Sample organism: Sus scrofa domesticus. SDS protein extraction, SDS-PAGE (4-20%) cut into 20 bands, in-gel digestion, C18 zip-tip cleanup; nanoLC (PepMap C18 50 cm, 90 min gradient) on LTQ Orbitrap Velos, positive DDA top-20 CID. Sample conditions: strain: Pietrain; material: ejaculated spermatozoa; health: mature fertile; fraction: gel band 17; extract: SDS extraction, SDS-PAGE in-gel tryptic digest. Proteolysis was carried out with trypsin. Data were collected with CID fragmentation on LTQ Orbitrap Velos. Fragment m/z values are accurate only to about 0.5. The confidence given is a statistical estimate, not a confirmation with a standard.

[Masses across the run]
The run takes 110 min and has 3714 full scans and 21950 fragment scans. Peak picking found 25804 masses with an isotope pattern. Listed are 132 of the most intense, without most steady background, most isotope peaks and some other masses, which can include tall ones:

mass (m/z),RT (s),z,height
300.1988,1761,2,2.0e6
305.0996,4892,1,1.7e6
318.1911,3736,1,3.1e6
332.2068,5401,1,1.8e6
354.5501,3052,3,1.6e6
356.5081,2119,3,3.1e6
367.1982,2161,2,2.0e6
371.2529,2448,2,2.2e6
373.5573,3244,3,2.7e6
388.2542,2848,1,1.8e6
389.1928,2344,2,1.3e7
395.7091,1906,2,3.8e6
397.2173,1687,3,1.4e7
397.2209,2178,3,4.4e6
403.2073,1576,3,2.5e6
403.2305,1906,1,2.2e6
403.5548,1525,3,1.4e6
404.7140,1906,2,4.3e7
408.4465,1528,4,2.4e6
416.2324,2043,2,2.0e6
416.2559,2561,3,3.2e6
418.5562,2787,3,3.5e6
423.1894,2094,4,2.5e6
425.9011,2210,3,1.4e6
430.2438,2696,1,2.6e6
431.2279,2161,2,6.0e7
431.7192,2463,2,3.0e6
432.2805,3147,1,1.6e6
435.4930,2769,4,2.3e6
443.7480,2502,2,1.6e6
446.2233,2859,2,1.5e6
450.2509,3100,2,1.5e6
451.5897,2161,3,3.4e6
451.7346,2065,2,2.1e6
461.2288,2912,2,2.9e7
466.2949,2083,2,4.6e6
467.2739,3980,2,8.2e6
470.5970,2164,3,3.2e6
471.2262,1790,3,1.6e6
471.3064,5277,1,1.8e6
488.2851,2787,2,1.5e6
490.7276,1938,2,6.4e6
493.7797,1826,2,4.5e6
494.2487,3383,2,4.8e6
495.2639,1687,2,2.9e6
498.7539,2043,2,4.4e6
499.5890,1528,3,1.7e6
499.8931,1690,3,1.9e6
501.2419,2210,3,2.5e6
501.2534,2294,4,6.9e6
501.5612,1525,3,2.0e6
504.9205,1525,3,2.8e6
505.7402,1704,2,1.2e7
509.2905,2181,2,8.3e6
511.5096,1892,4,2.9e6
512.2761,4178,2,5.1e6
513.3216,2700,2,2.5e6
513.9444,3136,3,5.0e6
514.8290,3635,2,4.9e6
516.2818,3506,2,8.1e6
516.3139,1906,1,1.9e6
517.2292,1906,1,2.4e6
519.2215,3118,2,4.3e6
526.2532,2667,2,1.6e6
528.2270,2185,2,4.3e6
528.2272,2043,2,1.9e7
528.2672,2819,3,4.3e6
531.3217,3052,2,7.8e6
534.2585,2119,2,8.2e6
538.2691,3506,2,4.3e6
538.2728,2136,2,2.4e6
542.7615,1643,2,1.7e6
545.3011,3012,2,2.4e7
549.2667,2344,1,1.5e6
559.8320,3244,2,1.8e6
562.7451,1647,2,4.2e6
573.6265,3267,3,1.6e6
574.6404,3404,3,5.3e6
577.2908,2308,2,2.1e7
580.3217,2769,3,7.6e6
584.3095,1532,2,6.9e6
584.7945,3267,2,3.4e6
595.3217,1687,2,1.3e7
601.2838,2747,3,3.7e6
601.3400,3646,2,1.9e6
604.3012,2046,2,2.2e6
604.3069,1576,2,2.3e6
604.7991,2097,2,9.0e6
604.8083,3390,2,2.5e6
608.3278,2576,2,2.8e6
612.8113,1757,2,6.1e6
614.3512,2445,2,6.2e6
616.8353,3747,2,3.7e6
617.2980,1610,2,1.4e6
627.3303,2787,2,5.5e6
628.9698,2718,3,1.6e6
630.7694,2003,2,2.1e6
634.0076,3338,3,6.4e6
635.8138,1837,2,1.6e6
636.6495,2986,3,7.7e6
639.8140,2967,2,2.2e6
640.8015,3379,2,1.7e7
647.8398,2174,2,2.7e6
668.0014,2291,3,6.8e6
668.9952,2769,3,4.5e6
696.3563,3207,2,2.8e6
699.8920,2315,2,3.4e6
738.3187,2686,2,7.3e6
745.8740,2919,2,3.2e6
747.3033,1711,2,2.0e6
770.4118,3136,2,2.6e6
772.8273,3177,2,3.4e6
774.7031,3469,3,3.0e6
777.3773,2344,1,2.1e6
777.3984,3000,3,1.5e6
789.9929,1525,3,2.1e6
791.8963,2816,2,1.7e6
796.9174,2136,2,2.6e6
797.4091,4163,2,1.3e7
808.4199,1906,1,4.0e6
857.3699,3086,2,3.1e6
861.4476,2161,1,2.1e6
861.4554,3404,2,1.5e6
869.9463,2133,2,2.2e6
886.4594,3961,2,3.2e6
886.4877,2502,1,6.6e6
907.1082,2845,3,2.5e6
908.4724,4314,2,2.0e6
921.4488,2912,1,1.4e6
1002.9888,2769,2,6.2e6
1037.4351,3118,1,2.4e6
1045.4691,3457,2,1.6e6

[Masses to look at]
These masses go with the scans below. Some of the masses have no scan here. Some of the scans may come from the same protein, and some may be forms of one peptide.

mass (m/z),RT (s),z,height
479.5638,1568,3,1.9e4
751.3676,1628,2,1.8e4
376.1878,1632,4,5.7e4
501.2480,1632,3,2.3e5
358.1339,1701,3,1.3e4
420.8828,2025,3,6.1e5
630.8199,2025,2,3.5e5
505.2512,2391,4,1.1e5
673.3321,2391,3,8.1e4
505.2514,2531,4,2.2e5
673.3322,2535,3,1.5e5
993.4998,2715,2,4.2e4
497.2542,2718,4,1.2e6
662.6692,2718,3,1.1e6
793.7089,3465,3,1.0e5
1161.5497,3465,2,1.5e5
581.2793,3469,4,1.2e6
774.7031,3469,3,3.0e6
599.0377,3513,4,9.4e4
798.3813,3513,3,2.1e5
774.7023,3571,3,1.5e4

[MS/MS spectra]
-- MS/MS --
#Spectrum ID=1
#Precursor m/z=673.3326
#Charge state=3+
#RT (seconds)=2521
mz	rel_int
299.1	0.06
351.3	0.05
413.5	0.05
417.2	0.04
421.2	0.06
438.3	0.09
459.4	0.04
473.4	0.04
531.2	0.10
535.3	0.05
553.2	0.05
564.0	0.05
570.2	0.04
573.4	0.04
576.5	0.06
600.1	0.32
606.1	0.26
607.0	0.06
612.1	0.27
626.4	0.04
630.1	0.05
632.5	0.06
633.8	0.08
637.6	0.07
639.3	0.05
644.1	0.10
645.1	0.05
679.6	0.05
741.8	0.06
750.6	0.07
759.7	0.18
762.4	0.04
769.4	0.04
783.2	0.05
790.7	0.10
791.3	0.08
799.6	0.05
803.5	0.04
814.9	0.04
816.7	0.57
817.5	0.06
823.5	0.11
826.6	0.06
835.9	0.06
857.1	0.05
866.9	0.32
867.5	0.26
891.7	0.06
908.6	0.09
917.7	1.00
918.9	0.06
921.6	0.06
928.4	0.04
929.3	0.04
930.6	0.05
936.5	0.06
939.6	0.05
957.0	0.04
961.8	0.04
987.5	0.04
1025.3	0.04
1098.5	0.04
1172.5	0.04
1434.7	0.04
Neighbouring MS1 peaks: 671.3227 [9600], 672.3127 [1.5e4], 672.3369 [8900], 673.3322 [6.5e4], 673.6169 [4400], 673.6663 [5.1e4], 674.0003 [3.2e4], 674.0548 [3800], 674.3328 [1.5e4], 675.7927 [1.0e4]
Labelled peaks:
  438.3 y4
  939.6 y8
  630.1 y10(2+) +W(diox)T
  759.7 y12(2+) +C(cam)V
  816.7 y13(2+) +N
  866.9 y14(2+) +T
  917.7 y15(2+) +T
  612.1 y15(3+)
  790.7 b13(2+)
  936.5 b16(2+) +PGH
  421.2 y4-NH3
  908.6 y15-H2O(2+)
  606.1 y15-H2O(3+)
  531.2 b9-H2O(2+)
  1434.7 b12-H2O
Rank 1: ALTTNC(cam)VW(diox)TIEMKPGHK
Probability: 70%
Alternatives: ALTTNC(cam)VWTIEM(diox)KPGHK (10%)
The fragments leave the site open.

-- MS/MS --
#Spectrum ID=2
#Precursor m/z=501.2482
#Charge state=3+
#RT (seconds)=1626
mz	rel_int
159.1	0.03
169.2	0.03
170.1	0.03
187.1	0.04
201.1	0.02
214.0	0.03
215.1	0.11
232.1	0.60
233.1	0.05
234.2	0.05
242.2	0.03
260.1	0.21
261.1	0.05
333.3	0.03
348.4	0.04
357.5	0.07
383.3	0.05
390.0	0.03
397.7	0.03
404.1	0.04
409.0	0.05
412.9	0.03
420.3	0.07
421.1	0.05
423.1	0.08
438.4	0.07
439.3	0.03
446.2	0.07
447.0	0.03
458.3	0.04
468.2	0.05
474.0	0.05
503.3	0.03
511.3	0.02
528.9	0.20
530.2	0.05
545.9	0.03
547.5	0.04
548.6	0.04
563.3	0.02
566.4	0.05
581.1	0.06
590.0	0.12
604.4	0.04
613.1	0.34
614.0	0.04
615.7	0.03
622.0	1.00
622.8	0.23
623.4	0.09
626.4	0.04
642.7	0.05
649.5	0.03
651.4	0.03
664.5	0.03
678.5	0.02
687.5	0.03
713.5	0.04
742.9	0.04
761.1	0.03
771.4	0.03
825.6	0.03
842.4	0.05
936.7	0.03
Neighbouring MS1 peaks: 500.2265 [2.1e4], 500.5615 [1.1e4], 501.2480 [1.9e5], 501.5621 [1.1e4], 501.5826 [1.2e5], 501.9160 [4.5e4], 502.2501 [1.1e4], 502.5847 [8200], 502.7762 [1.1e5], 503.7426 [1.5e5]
Labelled peaks:
  566.4 y5
  713.5 y6 +M(ox)
  842.4 y7 +E
  528.9 y9(2+) +TI
  622.0 y10(2+) +W
  260.1 b2 +C(cam)V
  446.2 b3 +W
  420.3 y4-H2O
  613.1 y10-H2O(2+)
  232.1 a2
  159.1 W immonium
  447.0 b3 M+1
Rank 1: C(cam)VWTIEM(ox)KPGHK
Probability: 99%

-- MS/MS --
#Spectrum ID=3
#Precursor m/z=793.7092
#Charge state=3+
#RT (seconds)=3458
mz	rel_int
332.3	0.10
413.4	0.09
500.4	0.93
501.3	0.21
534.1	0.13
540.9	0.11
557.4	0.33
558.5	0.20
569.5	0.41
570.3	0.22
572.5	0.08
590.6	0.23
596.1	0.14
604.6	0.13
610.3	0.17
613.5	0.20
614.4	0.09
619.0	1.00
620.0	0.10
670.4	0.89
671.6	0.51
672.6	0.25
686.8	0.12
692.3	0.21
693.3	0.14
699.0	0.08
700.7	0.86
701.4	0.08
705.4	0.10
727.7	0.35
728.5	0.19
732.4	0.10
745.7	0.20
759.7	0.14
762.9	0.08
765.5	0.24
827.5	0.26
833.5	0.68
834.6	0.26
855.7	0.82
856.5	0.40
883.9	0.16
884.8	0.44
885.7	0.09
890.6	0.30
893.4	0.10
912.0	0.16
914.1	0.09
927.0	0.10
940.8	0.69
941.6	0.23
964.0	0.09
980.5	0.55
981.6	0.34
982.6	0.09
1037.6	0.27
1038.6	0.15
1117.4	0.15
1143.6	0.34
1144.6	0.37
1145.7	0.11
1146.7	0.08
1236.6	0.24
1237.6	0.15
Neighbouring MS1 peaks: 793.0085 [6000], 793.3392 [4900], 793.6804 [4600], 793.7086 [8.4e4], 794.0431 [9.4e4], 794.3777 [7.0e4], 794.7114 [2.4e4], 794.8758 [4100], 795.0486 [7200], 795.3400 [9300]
Labelled peaks:
  500.4 y5
  613.5 y6 +I
  670.4 y7 +G
  833.5 y8 +Y
  980.5 y9 +F
  1143.6 y10 +Y
  572.5 y10(2+)
  534.1 b4
  569.5 b10(2+)
  1236.6 b11 +V
  619.0 b11(2+)
  700.7 b12(2+) +Y
  855.7 b14(2+) +FY
  883.9 b15(2+) +G
  940.8 b16(2+) +I
  501.3 y5 M+1
  614.4 y6 M+1
  834.6 y8 M+1
  981.6 y9 M+1
  1237.6 b11 M+1
Rank 1: DSH(cam)HPASSFNVYFYGIPQGAK
Probability: 15%
Alternatives: DSHH(cam)PASSFNVYFYGIPQGAK (15%); D(cam)SHHPASSFNVYFYGIPQGAK (5%)
The fragments leave the site open.

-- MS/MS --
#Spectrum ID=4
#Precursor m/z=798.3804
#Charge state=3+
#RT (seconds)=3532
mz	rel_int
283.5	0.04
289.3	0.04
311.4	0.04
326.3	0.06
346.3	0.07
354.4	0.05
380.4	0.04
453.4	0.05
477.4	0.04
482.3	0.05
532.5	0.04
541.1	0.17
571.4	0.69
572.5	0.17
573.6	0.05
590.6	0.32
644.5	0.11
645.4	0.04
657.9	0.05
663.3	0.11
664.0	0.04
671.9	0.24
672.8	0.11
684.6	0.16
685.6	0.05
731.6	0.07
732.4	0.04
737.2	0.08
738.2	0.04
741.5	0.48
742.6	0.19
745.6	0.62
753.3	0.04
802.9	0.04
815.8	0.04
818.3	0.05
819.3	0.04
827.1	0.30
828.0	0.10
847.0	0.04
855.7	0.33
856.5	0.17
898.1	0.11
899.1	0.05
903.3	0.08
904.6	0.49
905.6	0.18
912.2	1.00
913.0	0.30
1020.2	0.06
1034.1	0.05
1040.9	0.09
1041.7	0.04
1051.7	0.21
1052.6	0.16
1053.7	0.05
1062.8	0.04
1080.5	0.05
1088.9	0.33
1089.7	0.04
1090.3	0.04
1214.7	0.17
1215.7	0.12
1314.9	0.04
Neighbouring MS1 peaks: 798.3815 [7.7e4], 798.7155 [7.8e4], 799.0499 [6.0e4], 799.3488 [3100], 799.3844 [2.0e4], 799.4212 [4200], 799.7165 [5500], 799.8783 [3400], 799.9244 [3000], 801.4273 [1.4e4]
Labelled peaks:
  289.3 y3 +AKA
  346.3 y4 +G
  571.4 y6 +PQ
  684.6 y7 +I
  741.5 y8 +G
  904.6 y9 +Y
  1051.7 y10 +F
  1214.7 y11 +Y
  645.4 b6
  732.4 b7 +S
  1080.5 b10 +SFN
  541.1 b10(2+)
  590.6 b11(2+) +V
  671.9 b12(2+) +Y
  745.6 b13(2+) +F
  827.1 b14(2+) +Y
  855.7 b15(2+) +G
  912.2 b16(2+) +I
  1088.9 b20(2+)
  903.3 b16-H2O(2+)
  663.3 b12-H2O(2+) or b12-NH3(2+)
  572.5 y6 M+1
  685.6 y7 M+1
  742.6 y8 M+1
  905.6 y9 M+1
  1052.6 y10 M+1
  1215.7 y11 M+1
Rank 1: DSHHPASSFNVYFYGIPQGAKA
Probability: 99%

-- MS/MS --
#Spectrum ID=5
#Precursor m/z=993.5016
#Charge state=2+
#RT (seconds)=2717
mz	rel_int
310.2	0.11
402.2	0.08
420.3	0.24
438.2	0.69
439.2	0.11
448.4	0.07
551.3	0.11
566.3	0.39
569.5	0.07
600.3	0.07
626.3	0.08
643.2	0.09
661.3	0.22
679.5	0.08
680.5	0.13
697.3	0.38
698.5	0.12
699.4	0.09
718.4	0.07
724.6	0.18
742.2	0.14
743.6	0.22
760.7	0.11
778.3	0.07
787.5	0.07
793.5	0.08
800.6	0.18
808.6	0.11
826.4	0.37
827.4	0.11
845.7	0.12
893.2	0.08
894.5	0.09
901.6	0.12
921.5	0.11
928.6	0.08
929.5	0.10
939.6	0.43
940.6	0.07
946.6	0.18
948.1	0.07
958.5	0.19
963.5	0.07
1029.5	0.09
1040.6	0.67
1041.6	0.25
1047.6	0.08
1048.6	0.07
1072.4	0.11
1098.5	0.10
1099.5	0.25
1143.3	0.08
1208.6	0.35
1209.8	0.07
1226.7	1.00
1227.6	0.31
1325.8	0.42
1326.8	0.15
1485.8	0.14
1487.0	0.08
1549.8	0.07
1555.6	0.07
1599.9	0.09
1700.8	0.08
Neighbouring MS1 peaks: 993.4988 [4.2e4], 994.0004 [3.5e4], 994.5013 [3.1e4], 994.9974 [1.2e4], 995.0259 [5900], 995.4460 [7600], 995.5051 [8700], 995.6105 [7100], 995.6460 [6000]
Labelled peaks:
  438.2 y4
  566.3 y5 +K
  697.3 y6 +M
  826.4 y7 +E
  939.6 y8 +I
  1040.6 y9 +T
  1226.7 y10 +W
  1325.8 y11 +V
  1485.8 y12 +C(cam)
  743.6 y12(2+)
  1599.9 y13 +N
  800.6 y13(2+)
  1700.8 y14 +T
  901.6 y15(2+) +T
  661.3 b6
  946.6 b8 +VW
  1047.6 b9 +T
  420.3 y4-H2O
  679.5 y6-H2O
  921.5 y8-H2O
  643.2 b6-H2O
  928.6 b8-H2O
  929.5 b8-NH3
  1029.5 b9-H2O
  439.2 y4 M+1
  698.5 y6 M+1
  827.4 y7 M+1
  940.6 y8 M+1
  1041.6 y9 M+1
  1227.6 y10 M+1
  1326.8 y11 M+1
  1487.0 y12 M+1
Rank 1: ALTTNC(cam)VWTIEMKPGHK
Probability: 99%

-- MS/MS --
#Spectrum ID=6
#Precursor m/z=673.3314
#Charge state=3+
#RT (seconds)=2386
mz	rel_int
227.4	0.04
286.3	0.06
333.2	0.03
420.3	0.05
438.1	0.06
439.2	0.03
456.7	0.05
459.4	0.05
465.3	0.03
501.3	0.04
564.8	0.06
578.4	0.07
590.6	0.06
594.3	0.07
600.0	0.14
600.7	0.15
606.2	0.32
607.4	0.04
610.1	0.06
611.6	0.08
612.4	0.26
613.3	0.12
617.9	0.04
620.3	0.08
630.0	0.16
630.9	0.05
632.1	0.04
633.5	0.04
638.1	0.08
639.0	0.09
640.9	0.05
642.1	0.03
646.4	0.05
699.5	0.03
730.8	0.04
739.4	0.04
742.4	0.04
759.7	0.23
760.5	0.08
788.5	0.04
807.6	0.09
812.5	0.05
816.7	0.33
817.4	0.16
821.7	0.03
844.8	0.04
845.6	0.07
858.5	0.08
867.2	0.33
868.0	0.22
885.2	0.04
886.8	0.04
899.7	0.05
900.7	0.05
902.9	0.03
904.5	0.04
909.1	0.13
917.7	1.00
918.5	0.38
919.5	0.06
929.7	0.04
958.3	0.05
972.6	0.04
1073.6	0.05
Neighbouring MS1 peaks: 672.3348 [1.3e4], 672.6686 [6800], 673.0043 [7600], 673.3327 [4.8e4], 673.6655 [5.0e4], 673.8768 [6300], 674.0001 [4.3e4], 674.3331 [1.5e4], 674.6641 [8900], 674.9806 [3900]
Labelled peaks:
  858.5 y7
  630.0 y10(2+) +WTI
  759.7 y12(2+) +C(cam)V
  816.7 y13(2+) +N
  867.2 y14(2+) +T
  917.7 y15(2+) +T
  612.4 y15(3+)
  286.3 b3 +ALT
  501.3 b5 +TN
  807.6 y13-H2O(2+)
  606.2 y15-H2O(3+)
  742.4 b7-H2O
Rank 1: ALTTNC(cam)VWTIEM(ox)KP(ox)GHK
Probability: 35%
Alternatives: ALTTNC(cam)VW(ox)TIEM(ox)KPGHK (10%)
The fragments leave the site open.

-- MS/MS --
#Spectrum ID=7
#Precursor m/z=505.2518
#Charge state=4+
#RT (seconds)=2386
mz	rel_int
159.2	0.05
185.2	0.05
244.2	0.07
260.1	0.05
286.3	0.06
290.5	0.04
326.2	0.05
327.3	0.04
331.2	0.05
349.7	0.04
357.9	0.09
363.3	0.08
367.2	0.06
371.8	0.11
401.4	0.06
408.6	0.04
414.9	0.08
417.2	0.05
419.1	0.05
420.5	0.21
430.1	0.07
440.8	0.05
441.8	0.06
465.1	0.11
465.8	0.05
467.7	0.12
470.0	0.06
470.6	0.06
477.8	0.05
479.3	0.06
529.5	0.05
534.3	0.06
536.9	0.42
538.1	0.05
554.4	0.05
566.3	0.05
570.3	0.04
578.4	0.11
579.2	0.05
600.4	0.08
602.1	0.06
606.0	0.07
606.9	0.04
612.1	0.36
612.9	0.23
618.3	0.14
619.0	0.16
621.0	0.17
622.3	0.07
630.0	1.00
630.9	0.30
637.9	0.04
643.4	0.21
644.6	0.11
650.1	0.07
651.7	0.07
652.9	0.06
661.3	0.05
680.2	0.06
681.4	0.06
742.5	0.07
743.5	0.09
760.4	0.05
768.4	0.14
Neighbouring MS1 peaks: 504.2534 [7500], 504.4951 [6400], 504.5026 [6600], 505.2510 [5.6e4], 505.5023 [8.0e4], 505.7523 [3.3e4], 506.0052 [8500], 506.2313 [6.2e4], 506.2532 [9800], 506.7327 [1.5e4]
Labelled peaks:
  566.3 y5
  536.9 y9(2+)
  630.0 y10(2+) +W
  420.5 y10(3+)
  578.4 y14(3+)
  612.1 y15(3+) +T
  185.2 b2 +AL
  286.3 b3 +T
  661.3 b6 +TNC(cam)
  760.4 b7 +V
  621.0 y10-H2O(2+)
  743.5 b7-NH3
  159.2 W immonium
Rank 1: ALTTNC(cam)VWTIEM(diox)KPGHK
Probability: 50%
Alternatives: ALTTNC(cam)VW(diox)TIEMKPGHK (35%)
The fragments leave the site open.

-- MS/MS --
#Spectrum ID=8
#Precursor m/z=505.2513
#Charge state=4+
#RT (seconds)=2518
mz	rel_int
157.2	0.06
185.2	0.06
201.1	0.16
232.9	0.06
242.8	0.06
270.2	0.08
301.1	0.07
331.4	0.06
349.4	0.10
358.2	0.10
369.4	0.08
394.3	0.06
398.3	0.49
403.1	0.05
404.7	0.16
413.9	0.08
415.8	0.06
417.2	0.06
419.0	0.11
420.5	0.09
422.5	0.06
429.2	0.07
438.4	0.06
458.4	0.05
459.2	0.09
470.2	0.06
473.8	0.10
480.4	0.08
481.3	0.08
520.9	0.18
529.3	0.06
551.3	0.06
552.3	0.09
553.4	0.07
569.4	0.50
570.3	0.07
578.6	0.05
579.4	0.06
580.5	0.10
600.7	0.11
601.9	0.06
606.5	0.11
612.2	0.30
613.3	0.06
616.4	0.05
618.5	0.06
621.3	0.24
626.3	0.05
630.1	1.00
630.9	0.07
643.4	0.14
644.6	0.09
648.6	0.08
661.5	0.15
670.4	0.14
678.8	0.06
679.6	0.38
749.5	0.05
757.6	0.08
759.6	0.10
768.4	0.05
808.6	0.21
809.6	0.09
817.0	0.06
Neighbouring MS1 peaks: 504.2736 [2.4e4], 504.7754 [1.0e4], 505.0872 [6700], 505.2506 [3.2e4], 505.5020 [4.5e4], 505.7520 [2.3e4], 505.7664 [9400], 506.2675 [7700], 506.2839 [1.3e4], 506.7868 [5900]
Labelled peaks:
  438.4 y4
  349.4 y6(2+) +MK
  520.9 y9(2+) +TIE
  630.1 y10(2+) +W(diox)
  420.5 y10(3+)
  679.6 y11(2+) +V
  759.6 y12(2+) +C(cam)
  612.2 y15(3+) +TTN
  185.2 b2 +AL
  670.4 y11-H2O(2+)
  643.4 b6-H2O
  157.2 a2
  661.5 b11(2+) or b6
Rank 1: ALTTNC(cam)VW(diox)TIEMKPGHK
Probability: 85%

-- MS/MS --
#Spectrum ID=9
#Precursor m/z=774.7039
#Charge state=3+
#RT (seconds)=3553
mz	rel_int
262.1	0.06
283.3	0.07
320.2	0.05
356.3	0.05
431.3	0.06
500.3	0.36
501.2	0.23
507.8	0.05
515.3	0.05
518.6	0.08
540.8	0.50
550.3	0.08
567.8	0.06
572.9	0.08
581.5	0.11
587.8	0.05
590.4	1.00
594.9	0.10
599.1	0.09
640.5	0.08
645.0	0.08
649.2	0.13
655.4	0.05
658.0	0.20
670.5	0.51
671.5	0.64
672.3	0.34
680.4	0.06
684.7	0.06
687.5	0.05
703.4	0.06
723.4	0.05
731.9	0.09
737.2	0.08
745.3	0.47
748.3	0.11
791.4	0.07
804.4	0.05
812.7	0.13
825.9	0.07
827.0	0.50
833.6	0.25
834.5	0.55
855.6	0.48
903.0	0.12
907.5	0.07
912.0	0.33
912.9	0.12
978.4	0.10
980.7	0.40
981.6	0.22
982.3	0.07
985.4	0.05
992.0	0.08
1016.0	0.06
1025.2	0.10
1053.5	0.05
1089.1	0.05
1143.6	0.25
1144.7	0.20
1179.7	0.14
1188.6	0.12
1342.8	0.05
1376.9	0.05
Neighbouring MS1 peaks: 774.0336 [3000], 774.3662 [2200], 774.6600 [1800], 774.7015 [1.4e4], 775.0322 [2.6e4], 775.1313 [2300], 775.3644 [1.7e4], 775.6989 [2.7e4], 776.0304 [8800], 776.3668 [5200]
Compared with scan 4, this peptide measures about 71.03 Da lighter. The peaks in common include scan 4's b10(2+), b11(2+), b13(2+), b14(2+), b15(2+) and b16(2+). Shifted by that mass: that scan's y6 to 500.3 (y5 here), y8 to 670.5 (y7 here), y9 to 833.6 (y8 here), y10 to 980.7 (y9 here), y11 to 1143.6 (y10 here).
Labelled peaks:
  500.3 y5
  670.5 y7 +GI
  833.6 y8 +Y
  980.7 y9 +F
  1143.6 y10 +Y
  992.0 y18(2+)
  540.8 b10(2+)
  1179.7 b11 +V
  590.4 b11(2+)
  1342.8 b12 +Y
  745.3 b13(2+) +F
  827.0 b14(2+) +Y
  855.6 b15(2+) +G
  912.0 b16(2+) +I
  581.5 b11-H2O(2+)
  903.0 b16-H2O(2+)
  791.4 a8
  981.6 y9 M+1
  1144.7 y10 M+1
Rank 1: DSHHPASSFNVYFYGIPQGAK
Probability: 99%

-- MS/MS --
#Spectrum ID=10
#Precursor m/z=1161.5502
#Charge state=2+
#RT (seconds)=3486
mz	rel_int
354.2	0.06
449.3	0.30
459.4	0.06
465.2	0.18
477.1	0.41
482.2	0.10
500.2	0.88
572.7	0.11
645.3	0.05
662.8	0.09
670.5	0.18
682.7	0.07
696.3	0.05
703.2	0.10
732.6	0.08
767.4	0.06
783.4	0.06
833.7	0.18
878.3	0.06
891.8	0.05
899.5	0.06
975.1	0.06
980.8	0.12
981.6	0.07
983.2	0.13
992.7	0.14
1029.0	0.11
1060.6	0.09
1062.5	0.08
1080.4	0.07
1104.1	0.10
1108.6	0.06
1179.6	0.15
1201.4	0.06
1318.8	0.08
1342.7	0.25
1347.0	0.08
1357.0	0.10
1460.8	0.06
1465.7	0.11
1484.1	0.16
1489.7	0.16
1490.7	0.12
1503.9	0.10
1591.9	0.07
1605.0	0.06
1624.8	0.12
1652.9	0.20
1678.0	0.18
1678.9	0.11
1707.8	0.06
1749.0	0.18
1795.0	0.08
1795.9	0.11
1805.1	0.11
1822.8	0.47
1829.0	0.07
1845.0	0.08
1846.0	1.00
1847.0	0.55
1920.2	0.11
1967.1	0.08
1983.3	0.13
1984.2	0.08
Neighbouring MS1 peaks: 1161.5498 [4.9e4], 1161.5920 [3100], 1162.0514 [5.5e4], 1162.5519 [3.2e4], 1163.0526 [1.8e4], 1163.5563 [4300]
Same neutral mass as scan 9, in a different charge state. Shared peaks include scan 9's b11, b12, y5, y7, y8 and y9.
Labelled peaks:
  500.2 y5
  670.5 y7 +GI
  833.7 y8 +Y
  980.8 y9 +F
  572.7 y10(2+) +Y
  1357.0 y12 +NV
  1503.9 y13 +F
  1678.0 y15 +SS
  1749.0 y16 +A
  1846.0 y17 +P
  1983.3 y18 +H
  1060.6 y19(2+) +H
  1104.1 y20(2+) +S
  477.1 b4
  645.3 b6 +PA
  732.6 b7 +S
  1080.4 b10 +SFN
  1179.6 b11 +V
  1342.7 b12 +Y
  1489.7 b13 +F
  1652.9 b14 +Y
  1822.8 b16 +GI
  1920.2 b17 +P
  482.2 y5-H2O
  1829.0 y17-NH3
  983.2 y18-H2O(2+)
  459.4 b4-H2O
  1062.5 b10-H2O
  1805.1 b16-H2O
  449.3 a4
  1624.8 a14
  1795.0 a16
  981.6 y9 M+1
  1490.7 b13 M+1
  1678.9 y15 M+1
  1847.0 y17 M+1
  1984.2 y18 M+1
Rank 1: DSHHPASSFNVYFYGIPQGAK
Probability: 99%

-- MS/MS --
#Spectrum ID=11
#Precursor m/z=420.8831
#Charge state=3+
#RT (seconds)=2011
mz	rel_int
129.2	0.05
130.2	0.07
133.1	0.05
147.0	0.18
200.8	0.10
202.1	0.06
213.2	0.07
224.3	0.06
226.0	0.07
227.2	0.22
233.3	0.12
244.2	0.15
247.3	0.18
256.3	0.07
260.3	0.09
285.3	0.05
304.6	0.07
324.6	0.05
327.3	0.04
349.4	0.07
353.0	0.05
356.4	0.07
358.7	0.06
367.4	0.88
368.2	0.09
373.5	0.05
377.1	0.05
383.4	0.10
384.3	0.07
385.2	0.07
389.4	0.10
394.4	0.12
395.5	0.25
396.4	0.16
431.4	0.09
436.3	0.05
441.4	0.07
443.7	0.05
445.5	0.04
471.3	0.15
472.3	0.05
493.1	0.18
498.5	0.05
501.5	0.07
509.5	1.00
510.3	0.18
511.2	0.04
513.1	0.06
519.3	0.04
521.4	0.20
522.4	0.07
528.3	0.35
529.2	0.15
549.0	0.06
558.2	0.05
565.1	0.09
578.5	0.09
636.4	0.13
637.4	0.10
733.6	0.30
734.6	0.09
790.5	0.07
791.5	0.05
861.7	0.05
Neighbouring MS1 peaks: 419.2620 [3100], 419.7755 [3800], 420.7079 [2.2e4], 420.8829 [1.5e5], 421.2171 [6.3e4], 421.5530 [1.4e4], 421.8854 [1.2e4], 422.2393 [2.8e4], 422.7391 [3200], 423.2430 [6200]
Labelled peaks:
  260.3 y2 +LK
  521.4 y4 +NF
  636.4 y5 +D
  733.6 y6 +P
  367.4 y6(2+)
  790.5 y7 +G
  431.4 y8(2+) +A
  509.5 y9(2+) +R
  244.2 b2 +DQ
  200.8 b3(2+) +R
  471.3 b4 +A
  528.3 b5 +G
  129.2 y1-H2O
  130.2 y1-NH3
  389.4 y3-H2O
  227.2 b2-NH3
  472.3 b4 M+1
  522.4 y4 M+1
  529.2 b5 M+1
  734.6 y6 M+1
  791.5 y7 M+1
Rank 1: DQRAGPDNFLK
Probability: 99%

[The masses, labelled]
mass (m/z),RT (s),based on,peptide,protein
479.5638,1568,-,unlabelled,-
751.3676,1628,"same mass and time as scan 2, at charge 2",C(cam)VWTIEM(ox)KPGHK,Carbohydrate-binding protein AQN-3 (P24020) (or a close relative)
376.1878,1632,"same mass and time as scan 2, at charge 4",C(cam)VWTIEM(ox)KPGHK,Carbohydrate-binding protein AQN-3 (P24020) (or a close relative)
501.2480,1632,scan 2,C(cam)VWTIEM(ox)KPGHK,Carbohydrate-binding protein AQN-3 (P24020) (or a close relative)
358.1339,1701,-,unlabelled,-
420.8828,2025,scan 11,DQRAGPDNFLK,Carbohydrate-binding protein AQN-3 (P24020) (or a close relative)
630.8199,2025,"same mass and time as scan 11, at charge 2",DQRAGPDNFLK,Carbohydrate-binding protein AQN-3 (P24020) (or a close relative)
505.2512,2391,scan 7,ALTTNC(cam)VWTIEM(diox)KPGHK (site uncertain),Carbohydrate-binding protein AQN-3 (P24020) (or a close relative)
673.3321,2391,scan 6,ALTTNC(cam)VWTIEM(ox)KP(ox)GHK (only a guess),"Carbohydrate-binding protein AQN-3 (P24020) (or a close relative), if the peptide is right"
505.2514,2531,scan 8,ALTTNC(cam)VW(diox)TIEMKPGHK,Carbohydrate-binding protein AQN-3 (P24020) (or a close relative)
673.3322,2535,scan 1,ALTTNC(cam)VW(diox)TIEMKPGHK (uncertain),"Carbohydrate-binding protein AQN-3 (P24020) (or a close relative), if the peptide is right"
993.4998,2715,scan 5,ALTTNC(cam)VWTIEMKPGHK,Carbohydrate-binding protein AQN-3 (P24020) (or a close relative)
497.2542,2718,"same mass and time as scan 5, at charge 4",ALTTNC(cam)VWTIEMKPGHK,Carbohydrate-binding protein AQN-3 (P24020) (or a close relative)
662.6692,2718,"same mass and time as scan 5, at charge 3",ALTTNC(cam)VWTIEMKPGHK,Carbohydrate-binding protein AQN-3 (P24020) (or a close relative)
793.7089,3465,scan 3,DSH(cam)HPASSFNVYFYGIPQGAK (only a guess),"Carbohydrate-binding protein AQN-3 (P24020), if the peptide is right"
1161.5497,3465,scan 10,DSHHPASSFNVYFYGIPQGAK,Carbohydrate-binding protein AQN-3 (P24020)
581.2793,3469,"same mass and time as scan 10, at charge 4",DSHHPASSFNVYFYGIPQGAK,Carbohydrate-binding protein AQN-3 (P24020)
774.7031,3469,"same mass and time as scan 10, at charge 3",DSHHPASSFNVYFYGIPQGAK,Carbohydrate-binding protein AQN-3 (P24020)
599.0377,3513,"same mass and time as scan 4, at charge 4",DSHHPASSFNVYFYGIPQGAKA,Carbohydrate-binding protein AQN-3 (P24020)
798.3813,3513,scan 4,DSHHPASSFNVYFYGIPQGAKA,Carbohydrate-binding protein AQN-3 (P24020)
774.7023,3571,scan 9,DSHHPASSFNVYFYGIPQGAK,Carbohydrate-binding protein AQN-3 (P24020)

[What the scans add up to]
- Scans 2, 4, 5, 7, 8, 9, 10 and 11: 5 peptides of Carbohydrate-binding protein AQN-3 (P24020). These scans cover residues 25-41, 62-72 and 95-116 of its 116 residues. 3 of the peptides could also come from a close relative. Scans 1, 3 and 6 may belong here too.